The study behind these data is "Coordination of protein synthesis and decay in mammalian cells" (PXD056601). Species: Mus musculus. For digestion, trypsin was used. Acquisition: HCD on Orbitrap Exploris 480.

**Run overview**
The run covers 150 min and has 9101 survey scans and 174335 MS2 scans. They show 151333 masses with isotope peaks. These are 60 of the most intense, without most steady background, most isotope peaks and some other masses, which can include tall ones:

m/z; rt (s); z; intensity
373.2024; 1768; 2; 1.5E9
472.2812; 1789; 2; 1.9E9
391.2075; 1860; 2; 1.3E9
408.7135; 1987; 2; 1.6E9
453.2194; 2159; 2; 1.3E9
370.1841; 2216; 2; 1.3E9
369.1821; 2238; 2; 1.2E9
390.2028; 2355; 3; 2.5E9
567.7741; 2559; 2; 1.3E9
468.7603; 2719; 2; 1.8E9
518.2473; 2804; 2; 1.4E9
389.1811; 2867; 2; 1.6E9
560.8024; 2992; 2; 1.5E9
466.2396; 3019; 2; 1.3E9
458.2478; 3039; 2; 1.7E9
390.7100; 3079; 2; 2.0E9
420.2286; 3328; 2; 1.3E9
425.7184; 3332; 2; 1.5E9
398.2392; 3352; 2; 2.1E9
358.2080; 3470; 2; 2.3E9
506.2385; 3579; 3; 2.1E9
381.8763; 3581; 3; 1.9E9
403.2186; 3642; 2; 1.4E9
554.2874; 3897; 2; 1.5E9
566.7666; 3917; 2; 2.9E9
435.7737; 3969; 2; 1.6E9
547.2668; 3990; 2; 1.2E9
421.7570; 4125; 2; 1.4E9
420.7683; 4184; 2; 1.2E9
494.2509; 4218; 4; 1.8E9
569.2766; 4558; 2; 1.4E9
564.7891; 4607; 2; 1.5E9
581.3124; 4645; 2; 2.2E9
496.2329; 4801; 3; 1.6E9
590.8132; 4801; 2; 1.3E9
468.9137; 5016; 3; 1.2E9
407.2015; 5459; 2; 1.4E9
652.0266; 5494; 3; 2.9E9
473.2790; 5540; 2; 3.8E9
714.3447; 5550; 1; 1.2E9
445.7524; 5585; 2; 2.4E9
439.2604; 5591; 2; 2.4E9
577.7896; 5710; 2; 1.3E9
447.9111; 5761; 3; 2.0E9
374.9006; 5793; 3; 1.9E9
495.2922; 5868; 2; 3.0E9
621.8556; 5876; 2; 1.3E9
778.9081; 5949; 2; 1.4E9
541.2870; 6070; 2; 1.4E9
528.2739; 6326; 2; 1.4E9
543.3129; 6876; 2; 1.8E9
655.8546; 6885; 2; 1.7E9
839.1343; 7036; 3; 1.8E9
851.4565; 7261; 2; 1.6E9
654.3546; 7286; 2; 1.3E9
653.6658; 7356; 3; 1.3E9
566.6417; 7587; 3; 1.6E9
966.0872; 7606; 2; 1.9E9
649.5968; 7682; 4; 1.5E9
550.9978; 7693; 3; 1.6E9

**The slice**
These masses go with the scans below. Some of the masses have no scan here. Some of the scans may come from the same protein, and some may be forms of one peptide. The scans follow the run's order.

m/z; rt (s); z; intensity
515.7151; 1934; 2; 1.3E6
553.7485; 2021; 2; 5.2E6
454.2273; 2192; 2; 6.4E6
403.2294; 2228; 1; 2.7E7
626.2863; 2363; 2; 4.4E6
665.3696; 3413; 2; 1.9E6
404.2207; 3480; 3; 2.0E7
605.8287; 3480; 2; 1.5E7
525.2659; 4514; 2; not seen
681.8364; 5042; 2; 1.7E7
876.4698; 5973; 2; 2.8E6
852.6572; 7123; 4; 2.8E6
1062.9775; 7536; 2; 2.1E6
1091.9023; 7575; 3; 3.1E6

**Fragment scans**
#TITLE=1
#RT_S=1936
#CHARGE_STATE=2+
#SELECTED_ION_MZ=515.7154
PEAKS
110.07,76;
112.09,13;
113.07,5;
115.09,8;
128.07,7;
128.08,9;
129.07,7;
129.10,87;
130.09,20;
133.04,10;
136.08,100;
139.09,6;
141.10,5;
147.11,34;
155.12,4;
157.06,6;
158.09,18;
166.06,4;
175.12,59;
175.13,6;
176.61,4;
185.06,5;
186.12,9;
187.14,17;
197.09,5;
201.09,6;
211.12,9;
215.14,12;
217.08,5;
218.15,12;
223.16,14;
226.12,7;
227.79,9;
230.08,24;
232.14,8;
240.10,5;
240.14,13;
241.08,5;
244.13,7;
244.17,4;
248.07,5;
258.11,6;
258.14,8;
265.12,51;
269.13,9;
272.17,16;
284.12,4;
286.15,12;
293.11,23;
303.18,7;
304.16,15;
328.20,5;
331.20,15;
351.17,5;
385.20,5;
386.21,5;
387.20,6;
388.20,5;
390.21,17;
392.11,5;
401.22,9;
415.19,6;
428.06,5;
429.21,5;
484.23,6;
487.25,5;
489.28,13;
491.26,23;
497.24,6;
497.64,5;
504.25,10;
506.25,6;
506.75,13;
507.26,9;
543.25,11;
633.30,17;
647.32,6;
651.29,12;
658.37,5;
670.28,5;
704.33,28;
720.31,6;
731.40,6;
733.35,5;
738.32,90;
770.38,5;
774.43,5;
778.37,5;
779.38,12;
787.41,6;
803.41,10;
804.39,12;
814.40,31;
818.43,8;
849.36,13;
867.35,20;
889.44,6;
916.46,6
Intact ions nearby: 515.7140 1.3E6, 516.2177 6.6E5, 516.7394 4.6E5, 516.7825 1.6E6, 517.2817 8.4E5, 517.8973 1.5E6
Top hit: YESC(cam)TSAGR
Est. probability: 99%
Source protein: 72 kDa type IV collagenase (Mmp2, P33434)
Interpreted peaks:
* 175.12 = y1
* 232.14 = y2
* 303.18 = y3
* 390.21 = y4
* 491.26 = y5
* 651.29 = y6
* 738.32 = y7
* 867.35 = y8
* 293.11 = b2
* 158.09 = y1-NH3
* 286.15 = y3-NH3
* 720.31 = y7-H2O
* 849.36 = y8-H2O
* 265.12 = a2
* 112.09 = imm. R-NH3
* 133.04 = imm. C(cam)
* 136.08 = imm. Y

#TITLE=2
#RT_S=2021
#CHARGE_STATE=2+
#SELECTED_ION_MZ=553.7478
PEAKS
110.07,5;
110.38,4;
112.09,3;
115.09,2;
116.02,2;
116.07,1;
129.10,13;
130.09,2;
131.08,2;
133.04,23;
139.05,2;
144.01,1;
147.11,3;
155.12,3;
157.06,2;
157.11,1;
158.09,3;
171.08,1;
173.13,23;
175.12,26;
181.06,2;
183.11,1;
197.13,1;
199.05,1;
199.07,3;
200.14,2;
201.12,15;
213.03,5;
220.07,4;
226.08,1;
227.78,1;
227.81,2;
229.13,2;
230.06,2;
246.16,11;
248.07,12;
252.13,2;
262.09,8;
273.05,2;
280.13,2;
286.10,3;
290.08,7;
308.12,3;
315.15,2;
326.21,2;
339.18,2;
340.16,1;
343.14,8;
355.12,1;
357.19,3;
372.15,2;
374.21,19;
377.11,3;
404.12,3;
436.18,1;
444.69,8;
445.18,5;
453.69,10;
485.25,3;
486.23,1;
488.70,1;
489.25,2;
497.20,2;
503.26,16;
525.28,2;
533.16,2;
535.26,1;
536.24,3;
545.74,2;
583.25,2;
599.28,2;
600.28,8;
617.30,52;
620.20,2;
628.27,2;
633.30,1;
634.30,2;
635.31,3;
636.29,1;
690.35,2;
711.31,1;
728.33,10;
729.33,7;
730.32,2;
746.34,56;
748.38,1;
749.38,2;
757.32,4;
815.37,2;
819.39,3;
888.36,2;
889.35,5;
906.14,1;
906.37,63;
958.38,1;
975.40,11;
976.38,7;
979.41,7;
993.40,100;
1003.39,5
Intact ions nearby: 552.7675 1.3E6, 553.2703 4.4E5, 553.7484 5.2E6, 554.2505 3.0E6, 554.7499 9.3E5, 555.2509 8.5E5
Top hit: ISC(cam)ENEQAR
Est. probability: 99%
Source protein: Tyrosine-protein phosphatase non-receptor type 12 (Ptpn12, P35831)
Interpreted peaks:
* 175.12 = y1
* 246.16 = y2
* 374.21 = y3
* 503.26 = y4
* 252.13 = y4++
* 617.30 = y5
* 746.34 = y6
* 906.37 = y7
* 453.69 = y7++
* 993.40 = y8
* 497.20 = y8++
* 201.12 = b2
* 157.11 = y1-H2O
* 158.09 = y1-NH3
* 229.13 = y2-NH3
* 357.19 = y3-NH3
* 485.25 = y4-H2O
* 486.23 = y4-NH3
* 599.28 = y5-H2O
* 600.28 = y5-NH3
* 728.33 = y6-H2O
* 888.36 = y7-H2O
* 889.35 = y7-NH3
* 444.69 = y7-H2O++
* 445.18 = y7-NH3++
* 975.40 = y8-H2O
* 976.38 = y8-NH3
* 183.11 = b2-H2O
* 343.14 = b3-H2O
* 173.13 = a2
* 220.07 = internal-SC(cam)-CO
* 230.06 = internal-SC(cam)-H2O
* 248.07 = internal-SC(cam)
* 262.09 = internal-C(cam)E-CO
* 290.08 = internal-C(cam)E
* 372.15 = internal-NEQ
* 377.11 = internal-SC(cam)E
* 533.16 = internal-C(cam)ENE
* 112.09 = imm. R-NH3
* 133.04 = imm. C(cam)

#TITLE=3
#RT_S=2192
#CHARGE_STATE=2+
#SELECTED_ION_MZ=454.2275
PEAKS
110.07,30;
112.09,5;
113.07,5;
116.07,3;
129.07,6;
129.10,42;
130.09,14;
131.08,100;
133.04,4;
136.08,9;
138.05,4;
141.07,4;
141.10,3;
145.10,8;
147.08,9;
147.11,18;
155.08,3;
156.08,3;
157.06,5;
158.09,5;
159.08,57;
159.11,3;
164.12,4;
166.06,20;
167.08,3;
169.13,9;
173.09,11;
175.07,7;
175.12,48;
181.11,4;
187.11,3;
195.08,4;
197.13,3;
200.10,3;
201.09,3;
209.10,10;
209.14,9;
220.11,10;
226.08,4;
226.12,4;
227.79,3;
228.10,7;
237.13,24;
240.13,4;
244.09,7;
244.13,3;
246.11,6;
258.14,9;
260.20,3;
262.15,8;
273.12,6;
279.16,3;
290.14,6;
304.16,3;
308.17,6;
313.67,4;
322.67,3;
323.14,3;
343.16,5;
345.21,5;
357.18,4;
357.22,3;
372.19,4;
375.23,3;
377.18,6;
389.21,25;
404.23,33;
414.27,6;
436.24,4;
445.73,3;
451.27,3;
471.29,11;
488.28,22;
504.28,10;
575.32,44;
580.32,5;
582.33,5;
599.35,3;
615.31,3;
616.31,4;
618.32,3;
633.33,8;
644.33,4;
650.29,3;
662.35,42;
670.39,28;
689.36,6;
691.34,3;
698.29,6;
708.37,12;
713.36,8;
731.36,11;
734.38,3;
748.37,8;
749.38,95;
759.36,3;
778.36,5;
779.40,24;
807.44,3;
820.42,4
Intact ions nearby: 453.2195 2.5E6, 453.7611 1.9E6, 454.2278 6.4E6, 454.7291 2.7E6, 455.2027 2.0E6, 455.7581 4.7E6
Top hit: SASSSVVDR
Est. probability: 99%
Source protein: Tyrosine-protein phosphatase non-receptor type 12 (Ptpn12, P35831)
Interpreted peaks:
* 175.12 = y1
* 290.14 = y2
* 389.21 = y3
* 488.28 = y4
* 575.32 = y5
* 662.35 = y6
* 749.38 = y7
* 820.42 = y8
* 159.08 = b2
* 246.11 = b3
* 158.09 = y1-NH3
* 273.12 = y2-NH3
* 372.19 = y3-NH3
* 279.16 = y5-H2O++
* 644.33 = y6-H2O
* 322.67 = y6-H2O++
* 731.36 = y7-H2O
* 141.07 = b2-H2O
* 228.10 = b3-H2O
* 131.08 = a2
* 147.08 = internal-SS-CO
* 157.06 = internal-SS-H2O
* 159.11 = internal-SV-CO
* 175.07 = internal-SS
* 187.11 = internal-SV
* 112.09 = imm. R-NH3
Probable second peptide in the scan: VHAQGPGLK (2+, m/z 453.76): y1 147.11, b2 237.13, y2 260.20, b3 308.17, y4 414.27, y5 471.29, y6 599.35, y7 670.39

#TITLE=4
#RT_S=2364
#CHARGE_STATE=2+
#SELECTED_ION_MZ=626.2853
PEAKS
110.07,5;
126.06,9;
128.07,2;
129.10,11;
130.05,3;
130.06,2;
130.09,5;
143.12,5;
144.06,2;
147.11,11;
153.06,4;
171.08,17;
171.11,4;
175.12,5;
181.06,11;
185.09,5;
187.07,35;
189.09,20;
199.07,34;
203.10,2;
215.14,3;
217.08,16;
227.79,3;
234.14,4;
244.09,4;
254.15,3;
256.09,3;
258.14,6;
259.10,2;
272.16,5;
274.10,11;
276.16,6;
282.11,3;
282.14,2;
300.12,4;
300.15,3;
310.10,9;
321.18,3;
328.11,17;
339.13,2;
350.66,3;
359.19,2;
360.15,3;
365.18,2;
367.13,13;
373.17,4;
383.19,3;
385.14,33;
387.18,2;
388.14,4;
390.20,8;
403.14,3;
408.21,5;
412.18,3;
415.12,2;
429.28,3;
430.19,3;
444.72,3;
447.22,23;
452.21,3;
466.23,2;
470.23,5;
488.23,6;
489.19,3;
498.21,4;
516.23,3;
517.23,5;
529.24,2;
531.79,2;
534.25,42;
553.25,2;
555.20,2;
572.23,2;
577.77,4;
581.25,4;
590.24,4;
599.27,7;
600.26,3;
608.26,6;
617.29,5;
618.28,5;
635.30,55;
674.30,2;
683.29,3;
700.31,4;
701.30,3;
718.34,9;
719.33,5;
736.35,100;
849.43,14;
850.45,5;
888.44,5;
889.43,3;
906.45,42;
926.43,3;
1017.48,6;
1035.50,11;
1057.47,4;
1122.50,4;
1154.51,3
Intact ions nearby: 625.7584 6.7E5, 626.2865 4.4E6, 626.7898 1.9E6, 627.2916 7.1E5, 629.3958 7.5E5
Top hit: ESEGLTTSGNEK
Est. probability: 99%
Source protein: Tyrosine-protein phosphatase non-receptor type 12 (Ptpn12, P35831)
Interpreted peaks:
* 147.11 = y1
* 276.16 = y2
* 390.20 = y3
* 447.22 = y4
* 534.25 = y5
* 635.30 = y6
* 736.35 = y7
* 849.43 = y8
* 906.45 = y9
* 1035.50 = y10
* 217.08 = b2
* 516.23 = b5
* 129.10 = y1-H2O
* 130.09 = y1-NH3
* 258.14 = y2-H2O
* 373.17 = y3-NH3
* 430.19 = y4-NH3
* 517.23 = y5-NH3
* 618.28 = y6-NH3
* 719.33 = y7-NH3
* 888.44 = y9-H2O
* 889.43 = y9-NH3
* 1017.48 = y10-H2O
* 553.25 = y11-NH3++
* 199.07 = b2-H2O
* 328.11 = b3-H2O
* 385.14 = b4-H2O
* 599.27 = b6-H2O
* 700.31 = b7-H2O
* 189.09 = a2
* 488.23 = a5
* 143.12 = internal-GL-CO
* 171.11 = internal-GL
* 185.09 = internal-TT-H2O
* 187.07 = internal-EG
* 203.10 = internal-TT
* 215.14 = internal-LT
* 244.09 = internal-NE
* 254.15 = internal-GLT-H2O
* 256.09 = internal-SEG-H2O
* 259.10 = internal-SGN
* 272.16 = internal-GLT
* 274.10 = internal-SEG
* 282.14 = internal-EGL-H2O
* 300.15 = internal-EGL
* 360.15 = internal-TSGN

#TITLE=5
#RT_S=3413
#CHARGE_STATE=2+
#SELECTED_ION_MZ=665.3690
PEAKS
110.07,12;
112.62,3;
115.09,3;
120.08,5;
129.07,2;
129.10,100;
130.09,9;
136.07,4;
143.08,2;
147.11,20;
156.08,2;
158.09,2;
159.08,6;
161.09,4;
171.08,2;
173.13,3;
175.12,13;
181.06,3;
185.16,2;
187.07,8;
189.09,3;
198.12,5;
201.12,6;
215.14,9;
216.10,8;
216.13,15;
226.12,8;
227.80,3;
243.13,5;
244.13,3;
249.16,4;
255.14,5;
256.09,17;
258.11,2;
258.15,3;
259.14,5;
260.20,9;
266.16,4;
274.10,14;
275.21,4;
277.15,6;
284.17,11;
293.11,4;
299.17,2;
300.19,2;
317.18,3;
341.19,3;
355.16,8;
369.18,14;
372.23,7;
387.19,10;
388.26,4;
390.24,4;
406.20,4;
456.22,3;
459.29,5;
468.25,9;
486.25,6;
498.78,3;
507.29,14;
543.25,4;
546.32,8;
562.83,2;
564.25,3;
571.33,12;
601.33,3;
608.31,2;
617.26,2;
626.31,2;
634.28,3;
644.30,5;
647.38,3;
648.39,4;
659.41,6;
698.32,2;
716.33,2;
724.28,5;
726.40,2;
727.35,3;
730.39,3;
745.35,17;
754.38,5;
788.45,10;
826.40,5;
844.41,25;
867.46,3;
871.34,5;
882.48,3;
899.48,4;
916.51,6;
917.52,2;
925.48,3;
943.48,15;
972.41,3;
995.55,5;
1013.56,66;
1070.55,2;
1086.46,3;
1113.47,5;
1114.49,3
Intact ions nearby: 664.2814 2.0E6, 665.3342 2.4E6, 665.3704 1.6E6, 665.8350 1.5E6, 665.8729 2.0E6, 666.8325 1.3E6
Top hit: TSKPQELSAGALK
Est. probability: 99%
Source protein: Tyrosine-protein phosphatase non-receptor type 12 (Ptpn12, P35831)
Interpreted peaks:
* 147.11 = y1
* 260.20 = y2
* 388.26 = y4
* 459.29 = y5
* 546.32 = y6
* 659.41 = y7
* 788.45 = y8
* 916.51 = y9
* 1013.56 = y10
* 507.29 = y10++
* 571.33 = y11++
* 189.09 = b2
* 317.18 = b3
* 1070.55 = b11
* 129.10 = y1-H2O
* 130.09 = y1-NH3
* 899.48 = y9-NH3
* 995.55 = y10-H2O
* 498.78 = y10-NH3++
* 562.83 = y11-NH3++
* 171.08 = b2-H2O
* 299.17 = b3-H2O
* 161.09 = a2
* 216.10 = internal-SAG
* 355.16 = internal-PQE
* 468.25 = internal-PQEL
Probable second peptide in the scan: DASLVVTTSGDHK (2+, m/z 665.33): b2 187.07, b3 274.10, y2 284.17, b4 387.19, y4 456.22, b5 486.25, y5 543.25, y6 644.30, y7 745.35, y8 844.41, y9 943.48

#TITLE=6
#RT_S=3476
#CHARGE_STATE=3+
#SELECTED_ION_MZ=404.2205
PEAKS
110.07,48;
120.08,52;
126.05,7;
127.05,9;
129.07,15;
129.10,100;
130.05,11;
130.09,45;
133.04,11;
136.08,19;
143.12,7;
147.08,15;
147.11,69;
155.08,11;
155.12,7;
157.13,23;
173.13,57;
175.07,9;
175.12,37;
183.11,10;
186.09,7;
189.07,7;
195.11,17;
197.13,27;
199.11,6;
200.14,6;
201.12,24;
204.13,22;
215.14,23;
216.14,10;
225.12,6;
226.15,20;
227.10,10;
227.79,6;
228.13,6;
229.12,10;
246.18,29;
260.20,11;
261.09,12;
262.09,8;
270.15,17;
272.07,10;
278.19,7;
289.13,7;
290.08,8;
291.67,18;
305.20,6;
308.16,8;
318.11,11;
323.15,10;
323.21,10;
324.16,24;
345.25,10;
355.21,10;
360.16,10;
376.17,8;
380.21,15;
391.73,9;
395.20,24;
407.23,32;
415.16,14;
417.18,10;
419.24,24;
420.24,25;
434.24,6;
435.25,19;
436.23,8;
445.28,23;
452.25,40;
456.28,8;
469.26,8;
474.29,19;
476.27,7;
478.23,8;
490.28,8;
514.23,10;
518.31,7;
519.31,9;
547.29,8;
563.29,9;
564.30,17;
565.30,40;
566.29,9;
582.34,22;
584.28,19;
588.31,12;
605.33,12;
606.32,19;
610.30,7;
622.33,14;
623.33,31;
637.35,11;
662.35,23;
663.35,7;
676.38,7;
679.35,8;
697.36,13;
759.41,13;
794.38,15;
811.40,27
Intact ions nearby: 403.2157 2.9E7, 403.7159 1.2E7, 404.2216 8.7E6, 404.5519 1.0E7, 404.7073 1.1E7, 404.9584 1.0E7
Top hit: KPPEPGMEVVK
Est. probability: 99%
Source protein: Phosphoribosylformylglycinamidine synthase (Pfas, Q5SUR0)
Interpreted peaks:
* 147.11 = y1
* 246.18 = y2
* 345.25 = y3
* 173.13 = y3++
* 474.29 = y4
* 605.33 = y5
* 662.35 = y6
* 759.41 = y7
* 380.21 = y7++
* 226.15 = b2
* 323.21 = b3
* 452.25 = b4
* 606.32 = b6
* 129.10 = y1-H2O
* 130.09 = y1-NH3
* 456.28 = y4-H2O
* 305.20 = b3-H2O
* 434.24 = b4-H2O
* 588.31 = b6-H2O
* 318.11 = internal-GME
* 324.16 = internal-PPE
* 360.16 = internal-MEV
* 415.16 = internal-EPGM
* 417.18 = internal-GMEV
* 478.23 = internal-PPEPG
* 514.23 = internal-PGMEV

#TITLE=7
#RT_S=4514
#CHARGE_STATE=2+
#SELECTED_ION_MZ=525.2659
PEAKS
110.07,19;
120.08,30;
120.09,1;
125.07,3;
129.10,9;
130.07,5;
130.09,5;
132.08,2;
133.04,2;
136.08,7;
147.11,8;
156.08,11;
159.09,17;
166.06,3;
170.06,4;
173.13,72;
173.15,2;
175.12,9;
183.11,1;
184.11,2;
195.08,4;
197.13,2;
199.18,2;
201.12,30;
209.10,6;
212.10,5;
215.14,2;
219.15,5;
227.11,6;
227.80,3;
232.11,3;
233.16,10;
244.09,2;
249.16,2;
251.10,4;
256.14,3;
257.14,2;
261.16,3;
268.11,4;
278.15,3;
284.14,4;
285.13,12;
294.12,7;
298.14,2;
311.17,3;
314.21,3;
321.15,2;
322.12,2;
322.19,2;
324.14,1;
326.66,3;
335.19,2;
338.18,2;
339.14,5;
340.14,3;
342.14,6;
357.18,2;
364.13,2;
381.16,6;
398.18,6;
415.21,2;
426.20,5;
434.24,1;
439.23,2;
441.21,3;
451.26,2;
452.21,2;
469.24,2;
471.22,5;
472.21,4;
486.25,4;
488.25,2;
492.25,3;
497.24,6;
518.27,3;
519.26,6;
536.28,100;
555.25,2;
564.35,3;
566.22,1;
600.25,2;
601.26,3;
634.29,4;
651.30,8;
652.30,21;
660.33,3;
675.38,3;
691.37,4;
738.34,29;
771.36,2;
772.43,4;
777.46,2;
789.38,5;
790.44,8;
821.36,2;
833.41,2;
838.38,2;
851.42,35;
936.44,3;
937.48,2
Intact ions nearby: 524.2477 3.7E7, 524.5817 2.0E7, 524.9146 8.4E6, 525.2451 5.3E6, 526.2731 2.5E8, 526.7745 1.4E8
Top hit: LFEAVEEGR
Est. probability: 35%
Also possible: IFEINEER [10%]
Source protein: U4/U6 small nuclear ribonucleoprotein Prp3 (Prpf3, Q922U1), if the peptide is right
Interpreted peaks for the first candidate:
* 175.12 = y1
* 660.33 = y6
* 789.38 = y7
* 936.44 = y8
* 261.16 = b2
* 472.21 = y4-H2O
* 771.36 = y7-H2O
* 233.16 = a2
* 120.08 = imm. F

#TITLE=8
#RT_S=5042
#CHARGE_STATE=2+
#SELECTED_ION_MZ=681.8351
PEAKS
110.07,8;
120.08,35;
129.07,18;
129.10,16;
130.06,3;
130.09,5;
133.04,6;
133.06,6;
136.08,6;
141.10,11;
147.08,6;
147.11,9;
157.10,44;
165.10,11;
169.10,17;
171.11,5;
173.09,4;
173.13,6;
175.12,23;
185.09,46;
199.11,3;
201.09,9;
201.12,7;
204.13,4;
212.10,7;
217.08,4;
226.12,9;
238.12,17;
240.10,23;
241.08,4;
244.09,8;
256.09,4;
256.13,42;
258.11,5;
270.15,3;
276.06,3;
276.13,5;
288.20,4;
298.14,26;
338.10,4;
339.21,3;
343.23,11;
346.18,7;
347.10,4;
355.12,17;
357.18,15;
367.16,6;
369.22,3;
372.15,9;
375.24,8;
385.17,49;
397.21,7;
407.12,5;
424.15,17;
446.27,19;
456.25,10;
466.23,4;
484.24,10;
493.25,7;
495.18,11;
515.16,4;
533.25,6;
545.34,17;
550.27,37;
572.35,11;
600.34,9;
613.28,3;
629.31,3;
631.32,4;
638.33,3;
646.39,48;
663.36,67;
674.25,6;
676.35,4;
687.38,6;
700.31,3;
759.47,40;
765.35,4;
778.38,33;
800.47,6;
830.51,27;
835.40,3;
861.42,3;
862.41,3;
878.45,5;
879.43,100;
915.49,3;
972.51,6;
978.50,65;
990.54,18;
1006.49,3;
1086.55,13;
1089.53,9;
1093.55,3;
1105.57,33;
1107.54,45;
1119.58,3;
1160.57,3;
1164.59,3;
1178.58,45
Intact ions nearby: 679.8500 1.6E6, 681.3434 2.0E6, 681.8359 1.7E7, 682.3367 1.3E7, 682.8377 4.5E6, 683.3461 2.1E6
Top hit: SPAEVTDIGFGNR
Est. probability: 99%
Source protein: Tyrosine-protein phosphatase non-receptor type 12 (Ptpn12, P35831)
Interpreted peaks:
* 175.12 = y1
* 346.18 = y3
* 493.25 = y4
* 550.27 = y5
* 663.36 = y6
* 778.38 = y7
* 879.43 = y8
* 978.50 = y9
* 1107.54 = y10
* 1178.58 = y11
* 185.09 = b2
* 256.13 = b3
* 385.17 = b4
* 484.24 = b5
* 700.31 = b7
* 533.25 = y5-NH3
* 861.42 = y8-H2O
* 862.41 = y8-NH3
* 1089.53 = y10-H2O
* 1160.57 = y11-H2O
* 629.31 = y12-H2O++
* 238.12 = b3-H2O
* 367.16 = b4-H2O
* 466.23 = b5-H2O
* 157.10 = a2
* 357.18 = a4
* 456.25 = a5
* 141.10 = internal-PA-CO
* 169.10 = internal-PA
* 171.11 = internal-IG
* 173.09 = internal-AE-CO
* 173.13 = internal-VT-CO
* 201.09 = internal-AE
* 201.12 = internal-VT
* 217.08 = internal-TD
* 298.14 = internal-PAE
* 397.21 = internal-PAEV
* 613.28 = internal-PAEVTD
* 120.08 = imm. F
Probable second peptide in the scan: TPAGNFVTLEEGK (2+, m/z 681.85): y1 147.11, b2 199.11, y2 204.13, b3 270.15, y6 676.35, y10 1093.55, y11 1164.59

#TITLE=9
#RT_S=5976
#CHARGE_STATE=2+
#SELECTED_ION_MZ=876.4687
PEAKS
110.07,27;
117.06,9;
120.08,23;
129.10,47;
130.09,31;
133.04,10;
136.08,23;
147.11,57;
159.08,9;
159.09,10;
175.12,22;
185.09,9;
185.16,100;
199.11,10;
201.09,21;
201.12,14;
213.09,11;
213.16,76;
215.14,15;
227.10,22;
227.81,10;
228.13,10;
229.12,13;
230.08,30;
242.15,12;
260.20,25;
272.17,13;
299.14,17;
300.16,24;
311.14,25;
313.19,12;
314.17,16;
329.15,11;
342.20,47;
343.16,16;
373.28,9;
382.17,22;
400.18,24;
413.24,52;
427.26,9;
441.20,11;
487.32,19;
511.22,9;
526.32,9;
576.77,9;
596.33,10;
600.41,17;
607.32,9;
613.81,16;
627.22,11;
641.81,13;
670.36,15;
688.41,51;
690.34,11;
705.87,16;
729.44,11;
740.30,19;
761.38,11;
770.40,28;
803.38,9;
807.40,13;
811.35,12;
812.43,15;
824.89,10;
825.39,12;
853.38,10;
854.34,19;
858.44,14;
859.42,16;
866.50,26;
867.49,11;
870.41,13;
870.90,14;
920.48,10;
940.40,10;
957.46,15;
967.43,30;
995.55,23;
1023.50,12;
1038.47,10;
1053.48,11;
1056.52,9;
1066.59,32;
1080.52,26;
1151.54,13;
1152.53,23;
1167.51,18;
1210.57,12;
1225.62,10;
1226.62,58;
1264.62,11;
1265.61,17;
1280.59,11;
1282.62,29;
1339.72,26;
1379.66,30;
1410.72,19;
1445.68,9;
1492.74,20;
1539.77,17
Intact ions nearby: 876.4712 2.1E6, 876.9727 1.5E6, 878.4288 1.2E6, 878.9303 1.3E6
Top hit: LYHMM(ox)MSKKVNLIK
Est. probability: 15%
Also possible: LYHM(ox)MMSKKVNLIK [10%]; LYHMMM(ox)SKKVNLIK [10%]
Source protein: Phosphatidylinositol 3,4,5-trisphosphate-dependent Rac exchanger 1 protein (Prex1, Q69ZK0), if the peptide is right
Interpreted peaks for the first candidate:
* 147.11 = y1
* 260.20 = y2
* 373.28 = y3
* 487.32 = y4
* 1038.47 = b8
* 1265.61 = b10
* 1379.66 = b11
* 690.34 = b11++
* 1492.74 = b12
* 129.10 = y1-H2O
* 130.09 = y1-NH3
* 511.22 = b8-NH3++
* 110.07 = imm. H
* 136.08 = imm. Y

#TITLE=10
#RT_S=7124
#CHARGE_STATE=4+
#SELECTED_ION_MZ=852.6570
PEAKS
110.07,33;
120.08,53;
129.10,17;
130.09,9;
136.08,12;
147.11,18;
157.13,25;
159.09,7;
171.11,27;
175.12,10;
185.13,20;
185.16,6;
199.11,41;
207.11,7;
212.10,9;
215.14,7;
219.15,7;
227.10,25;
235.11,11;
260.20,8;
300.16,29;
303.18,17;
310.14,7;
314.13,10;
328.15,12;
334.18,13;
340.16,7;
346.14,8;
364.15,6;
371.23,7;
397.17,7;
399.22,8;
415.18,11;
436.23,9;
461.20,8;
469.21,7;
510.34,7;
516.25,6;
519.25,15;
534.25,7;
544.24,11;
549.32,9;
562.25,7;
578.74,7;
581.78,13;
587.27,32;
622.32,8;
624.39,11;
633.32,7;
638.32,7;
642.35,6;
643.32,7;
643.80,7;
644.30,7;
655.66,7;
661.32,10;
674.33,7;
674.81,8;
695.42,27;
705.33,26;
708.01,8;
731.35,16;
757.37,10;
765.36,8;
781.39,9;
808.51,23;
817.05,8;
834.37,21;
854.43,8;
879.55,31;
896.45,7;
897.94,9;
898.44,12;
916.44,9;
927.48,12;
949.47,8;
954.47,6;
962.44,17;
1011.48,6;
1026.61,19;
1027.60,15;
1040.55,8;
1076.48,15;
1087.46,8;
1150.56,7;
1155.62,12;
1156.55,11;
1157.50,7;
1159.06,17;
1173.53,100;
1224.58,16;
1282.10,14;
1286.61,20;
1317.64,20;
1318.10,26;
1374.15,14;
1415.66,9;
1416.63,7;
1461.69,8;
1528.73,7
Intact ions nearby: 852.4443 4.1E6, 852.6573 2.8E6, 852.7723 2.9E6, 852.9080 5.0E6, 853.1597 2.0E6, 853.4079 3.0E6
Top hit: TPESFVLADMPVRPEWHELPNQEWSEQR
Est. probability: 99%
Source protein: Tyrosine-protein phosphatase non-receptor type 12 (Ptpn12, P35831)
Interpreted peaks:
* 175.12 = y1
* 303.18 = y2
* 519.25 = y4
* 705.33 = y5
* 834.37 = y6
* 962.44 = y7
* 1076.48 = y8
* 1173.53 = y9
* 587.27 = y9++
* 1286.61 = y10
* 643.80 = y10++
* 1415.66 = y11
* 1159.06 = y18++
* 1224.58 = y19++
* 1282.10 = y20++
* 1374.15 = y22++
* 916.44 = y22+++
* 949.47 = y23+++
* 199.11 = b2
* 328.15 = b3
* 415.18 = b4
* 562.25 = b5
* 661.32 = b6
* 708.01 = b18+++
* 578.74 = y9-NH3++
* 1150.56 = y18-NH3++
* 310.14 = b3-H2O
* 397.17 = b4-H2O
* 544.24 = b5-H2O
* 643.32 = b6-H2O
* 171.11 = a2
* 300.16 = a3
* 534.25 = a5
* 633.32 = a6
* 207.11 = internal-SF-CO
* 212.10 = internal-PN
* 227.10 = internal-PE
* 235.11 = internal-SF
* 314.13 = internal-PES
* 334.18 = internal-SFV
* 346.14 = internal-ESF-H2O
* 364.15 = internal-ESF
* 461.20 = internal-PESF
* 469.21 = internal-PNQE
* 110.07 = imm. H
* 120.08 = imm. F
* 159.09 = imm. W
* 644.30 = y10++ isotope
Probable second peptide in the scan: LADVDKDGLLDDEEFALANHLIK (3+, m/z 852.11): y1 147.11, b2 185.13, y2 260.20, b4 399.22, y4 510.34, b6 642.35, y6 695.42, b7 757.37, b9 927.48, y9 1026.61

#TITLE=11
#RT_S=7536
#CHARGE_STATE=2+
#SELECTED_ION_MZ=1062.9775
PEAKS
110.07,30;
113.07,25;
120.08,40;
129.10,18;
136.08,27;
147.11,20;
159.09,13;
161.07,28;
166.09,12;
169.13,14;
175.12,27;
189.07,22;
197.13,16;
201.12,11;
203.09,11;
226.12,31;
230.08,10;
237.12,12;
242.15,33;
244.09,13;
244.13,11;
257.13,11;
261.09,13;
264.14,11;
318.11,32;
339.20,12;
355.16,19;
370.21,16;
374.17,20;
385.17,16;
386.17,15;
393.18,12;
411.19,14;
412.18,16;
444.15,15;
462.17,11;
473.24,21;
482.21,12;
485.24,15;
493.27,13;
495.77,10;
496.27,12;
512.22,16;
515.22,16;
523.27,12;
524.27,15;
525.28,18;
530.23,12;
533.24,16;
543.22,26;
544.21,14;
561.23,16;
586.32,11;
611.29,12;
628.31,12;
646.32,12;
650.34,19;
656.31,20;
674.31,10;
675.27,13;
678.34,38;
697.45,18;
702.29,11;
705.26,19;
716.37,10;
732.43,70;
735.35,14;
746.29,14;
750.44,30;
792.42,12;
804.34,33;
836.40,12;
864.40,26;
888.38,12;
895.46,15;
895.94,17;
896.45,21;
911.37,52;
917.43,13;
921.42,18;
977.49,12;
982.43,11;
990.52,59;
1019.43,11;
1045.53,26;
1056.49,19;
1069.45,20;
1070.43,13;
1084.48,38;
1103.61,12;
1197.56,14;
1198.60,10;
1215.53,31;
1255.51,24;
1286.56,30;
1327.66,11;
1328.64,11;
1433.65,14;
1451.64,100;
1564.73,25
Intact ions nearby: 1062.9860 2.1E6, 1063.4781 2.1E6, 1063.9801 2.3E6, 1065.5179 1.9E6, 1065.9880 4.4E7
Top hit: GMEGSVLPVWSAHGEGYMAF
Est. probability: 99%
Source protein: Phosphoribosylformylglycinamidine synthase (Pfas, Q5SUR0)
Interpreted peaks:
* 166.09 = y1
* 237.12 = y2
* 911.37 = y8
* 982.43 = y9
* 1069.45 = y10
* 1255.51 = y11
* 1451.64 = y13
* 1564.73 = y14
* 189.07 = b2
* 318.11 = b3
* 462.17 = b5
* 561.23 = b6
* 674.31 = b7
* 1433.65 = y13-H2O
* 444.15 = b5-H2O
* 543.22 = b6-H2O
* 656.31 = b7-H2O
* 161.07 = a2
* 533.24 = a6
* 646.32 = a7
* 226.12 = internal-GSV-H2O
* 244.09 = internal-GEG
* 244.13 = internal-GSV
* 482.21 = internal-WSAH
* 678.34 = internal-PVWSAH
* 110.07 = imm. H
* 120.08 = imm. F
* 136.08 = imm. Y
* 159.09 = imm. W

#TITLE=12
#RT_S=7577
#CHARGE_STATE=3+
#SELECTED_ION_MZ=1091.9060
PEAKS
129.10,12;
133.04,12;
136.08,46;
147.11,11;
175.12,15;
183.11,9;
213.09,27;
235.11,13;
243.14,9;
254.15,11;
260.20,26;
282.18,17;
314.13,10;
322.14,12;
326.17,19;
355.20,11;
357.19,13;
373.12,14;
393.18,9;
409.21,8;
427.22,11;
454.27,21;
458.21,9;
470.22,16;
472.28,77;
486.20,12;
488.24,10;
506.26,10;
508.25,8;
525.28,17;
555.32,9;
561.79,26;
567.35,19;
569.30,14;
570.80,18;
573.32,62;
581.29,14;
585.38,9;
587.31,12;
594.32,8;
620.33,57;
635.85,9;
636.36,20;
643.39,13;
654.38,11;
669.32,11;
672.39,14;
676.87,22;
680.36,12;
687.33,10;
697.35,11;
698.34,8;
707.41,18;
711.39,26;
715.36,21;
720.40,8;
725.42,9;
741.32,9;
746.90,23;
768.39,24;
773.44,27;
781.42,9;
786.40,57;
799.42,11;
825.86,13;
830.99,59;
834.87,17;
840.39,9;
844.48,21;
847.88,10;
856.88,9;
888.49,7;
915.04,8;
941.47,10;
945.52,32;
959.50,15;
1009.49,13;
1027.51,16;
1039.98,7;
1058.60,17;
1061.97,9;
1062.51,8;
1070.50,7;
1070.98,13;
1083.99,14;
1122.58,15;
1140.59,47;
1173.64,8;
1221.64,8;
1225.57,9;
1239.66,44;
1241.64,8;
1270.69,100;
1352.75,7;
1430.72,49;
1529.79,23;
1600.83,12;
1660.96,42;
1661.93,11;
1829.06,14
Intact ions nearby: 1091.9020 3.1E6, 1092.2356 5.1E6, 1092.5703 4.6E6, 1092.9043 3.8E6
Top hit: VGTETVQAPGSLVISAYAVC(cam)PDITATVTPDLK
Est. probability: 99%
Source protein: Phosphoribosylformylglycinamidine synthase (Pfas, Q5SUR0)
Interpreted peaks:
* 147.11 = y1
* 260.20 = y2
* 472.28 = y4
* 573.32 = y5
* 672.39 = y6
* 773.44 = y7
* 844.48 = y8
* 945.52 = y9
* 1058.60 = y10
* 1173.64 = y11
* 1270.69 = y12
* 635.85 = y12++
* 1430.72 = y13
* 1529.79 = y14
* 1600.83 = y15
* 488.24 = b5
* 587.31 = b6
* 715.36 = b7
* 786.40 = b8
* 1027.51 = b11
* 1140.59 = b12
* 1239.66 = b13
* 1352.75 = b14
* 454.27 = y4-H2O
* 555.32 = y5-H2O
* 654.38 = y6-H2O
* 470.22 = b5-H2O
* 569.30 = b6-H2O
* 697.35 = b7-H2O
* 698.34 = b7-NH3
* 768.39 = b8-H2O
* 1009.49 = b11-H2O
* 1122.58 = b12-H2O
* 1221.64 = b13-H2O
* 129.10 = a2
* 213.09 = internal-PD
* 235.11 = internal-AY
* 314.13 = internal-TPD
* 322.14 = internal-SAY
* 326.17 = internal-PDI
* 355.20 = internal-PGSL
* 373.12 = internal-C(cam)PD
* 393.18 = internal-SAYA
* 427.22 = internal-PDIT
* 486.20 = internal-C(cam)PDI
* 567.35 = internal-PGSLVI
* 133.04 = imm. C(cam)
* 136.08 = imm. Y

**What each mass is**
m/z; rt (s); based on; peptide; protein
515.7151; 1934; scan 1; YESC(cam)TSAGR; Mmp2
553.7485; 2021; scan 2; ISC(cam)ENEQAR; Ptpn12
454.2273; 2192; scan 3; SASSSVVDR; Ptpn12
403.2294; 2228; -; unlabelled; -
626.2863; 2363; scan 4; ESEGLTTSGNEK; Ptpn12
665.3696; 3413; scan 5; TSKPQELSAGALK; Ptpn12
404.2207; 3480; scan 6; KPPEPGMEVVK; Pfas
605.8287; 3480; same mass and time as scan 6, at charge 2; KPPEPGMEVVK; Pfas
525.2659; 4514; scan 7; LFEAVEEGR (only a guess); Prpf3, if the peptide is right
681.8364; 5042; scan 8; SPAEVTDIGFGNR; Ptpn12
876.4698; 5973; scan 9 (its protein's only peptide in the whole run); LYHMM(ox)MSKKVNLIK (only a guess); Prex1, if the peptide is right (rests on one peptide)
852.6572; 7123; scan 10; TPESFVLADMPVRPEWHELPNQEWSEQR; Ptpn12
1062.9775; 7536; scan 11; GMEGSVLPVWSAHGEGYMAF; Pfas
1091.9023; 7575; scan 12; VGTETVQAPGSLVISAYAVC(cam)PDITATVTPDLK; Pfas

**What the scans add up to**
- Scans 2, 3, 4, 5, 8 and 10: 6 peptides of Tyrosine-protein phosphatase non-receptor type 12 (Ptpn12, P35831). These scans cover residues 162-170, 465-486, 681-720 and 748-760 of its 775 residues.
- Scans 6, 11 and 12: 3 peptides of Phosphoribosylformylglycinamidine synthase (Pfas, Q5SUR0). These scans cover residues 441-451, 811-842 and 1220-1239 of its 1337 residues.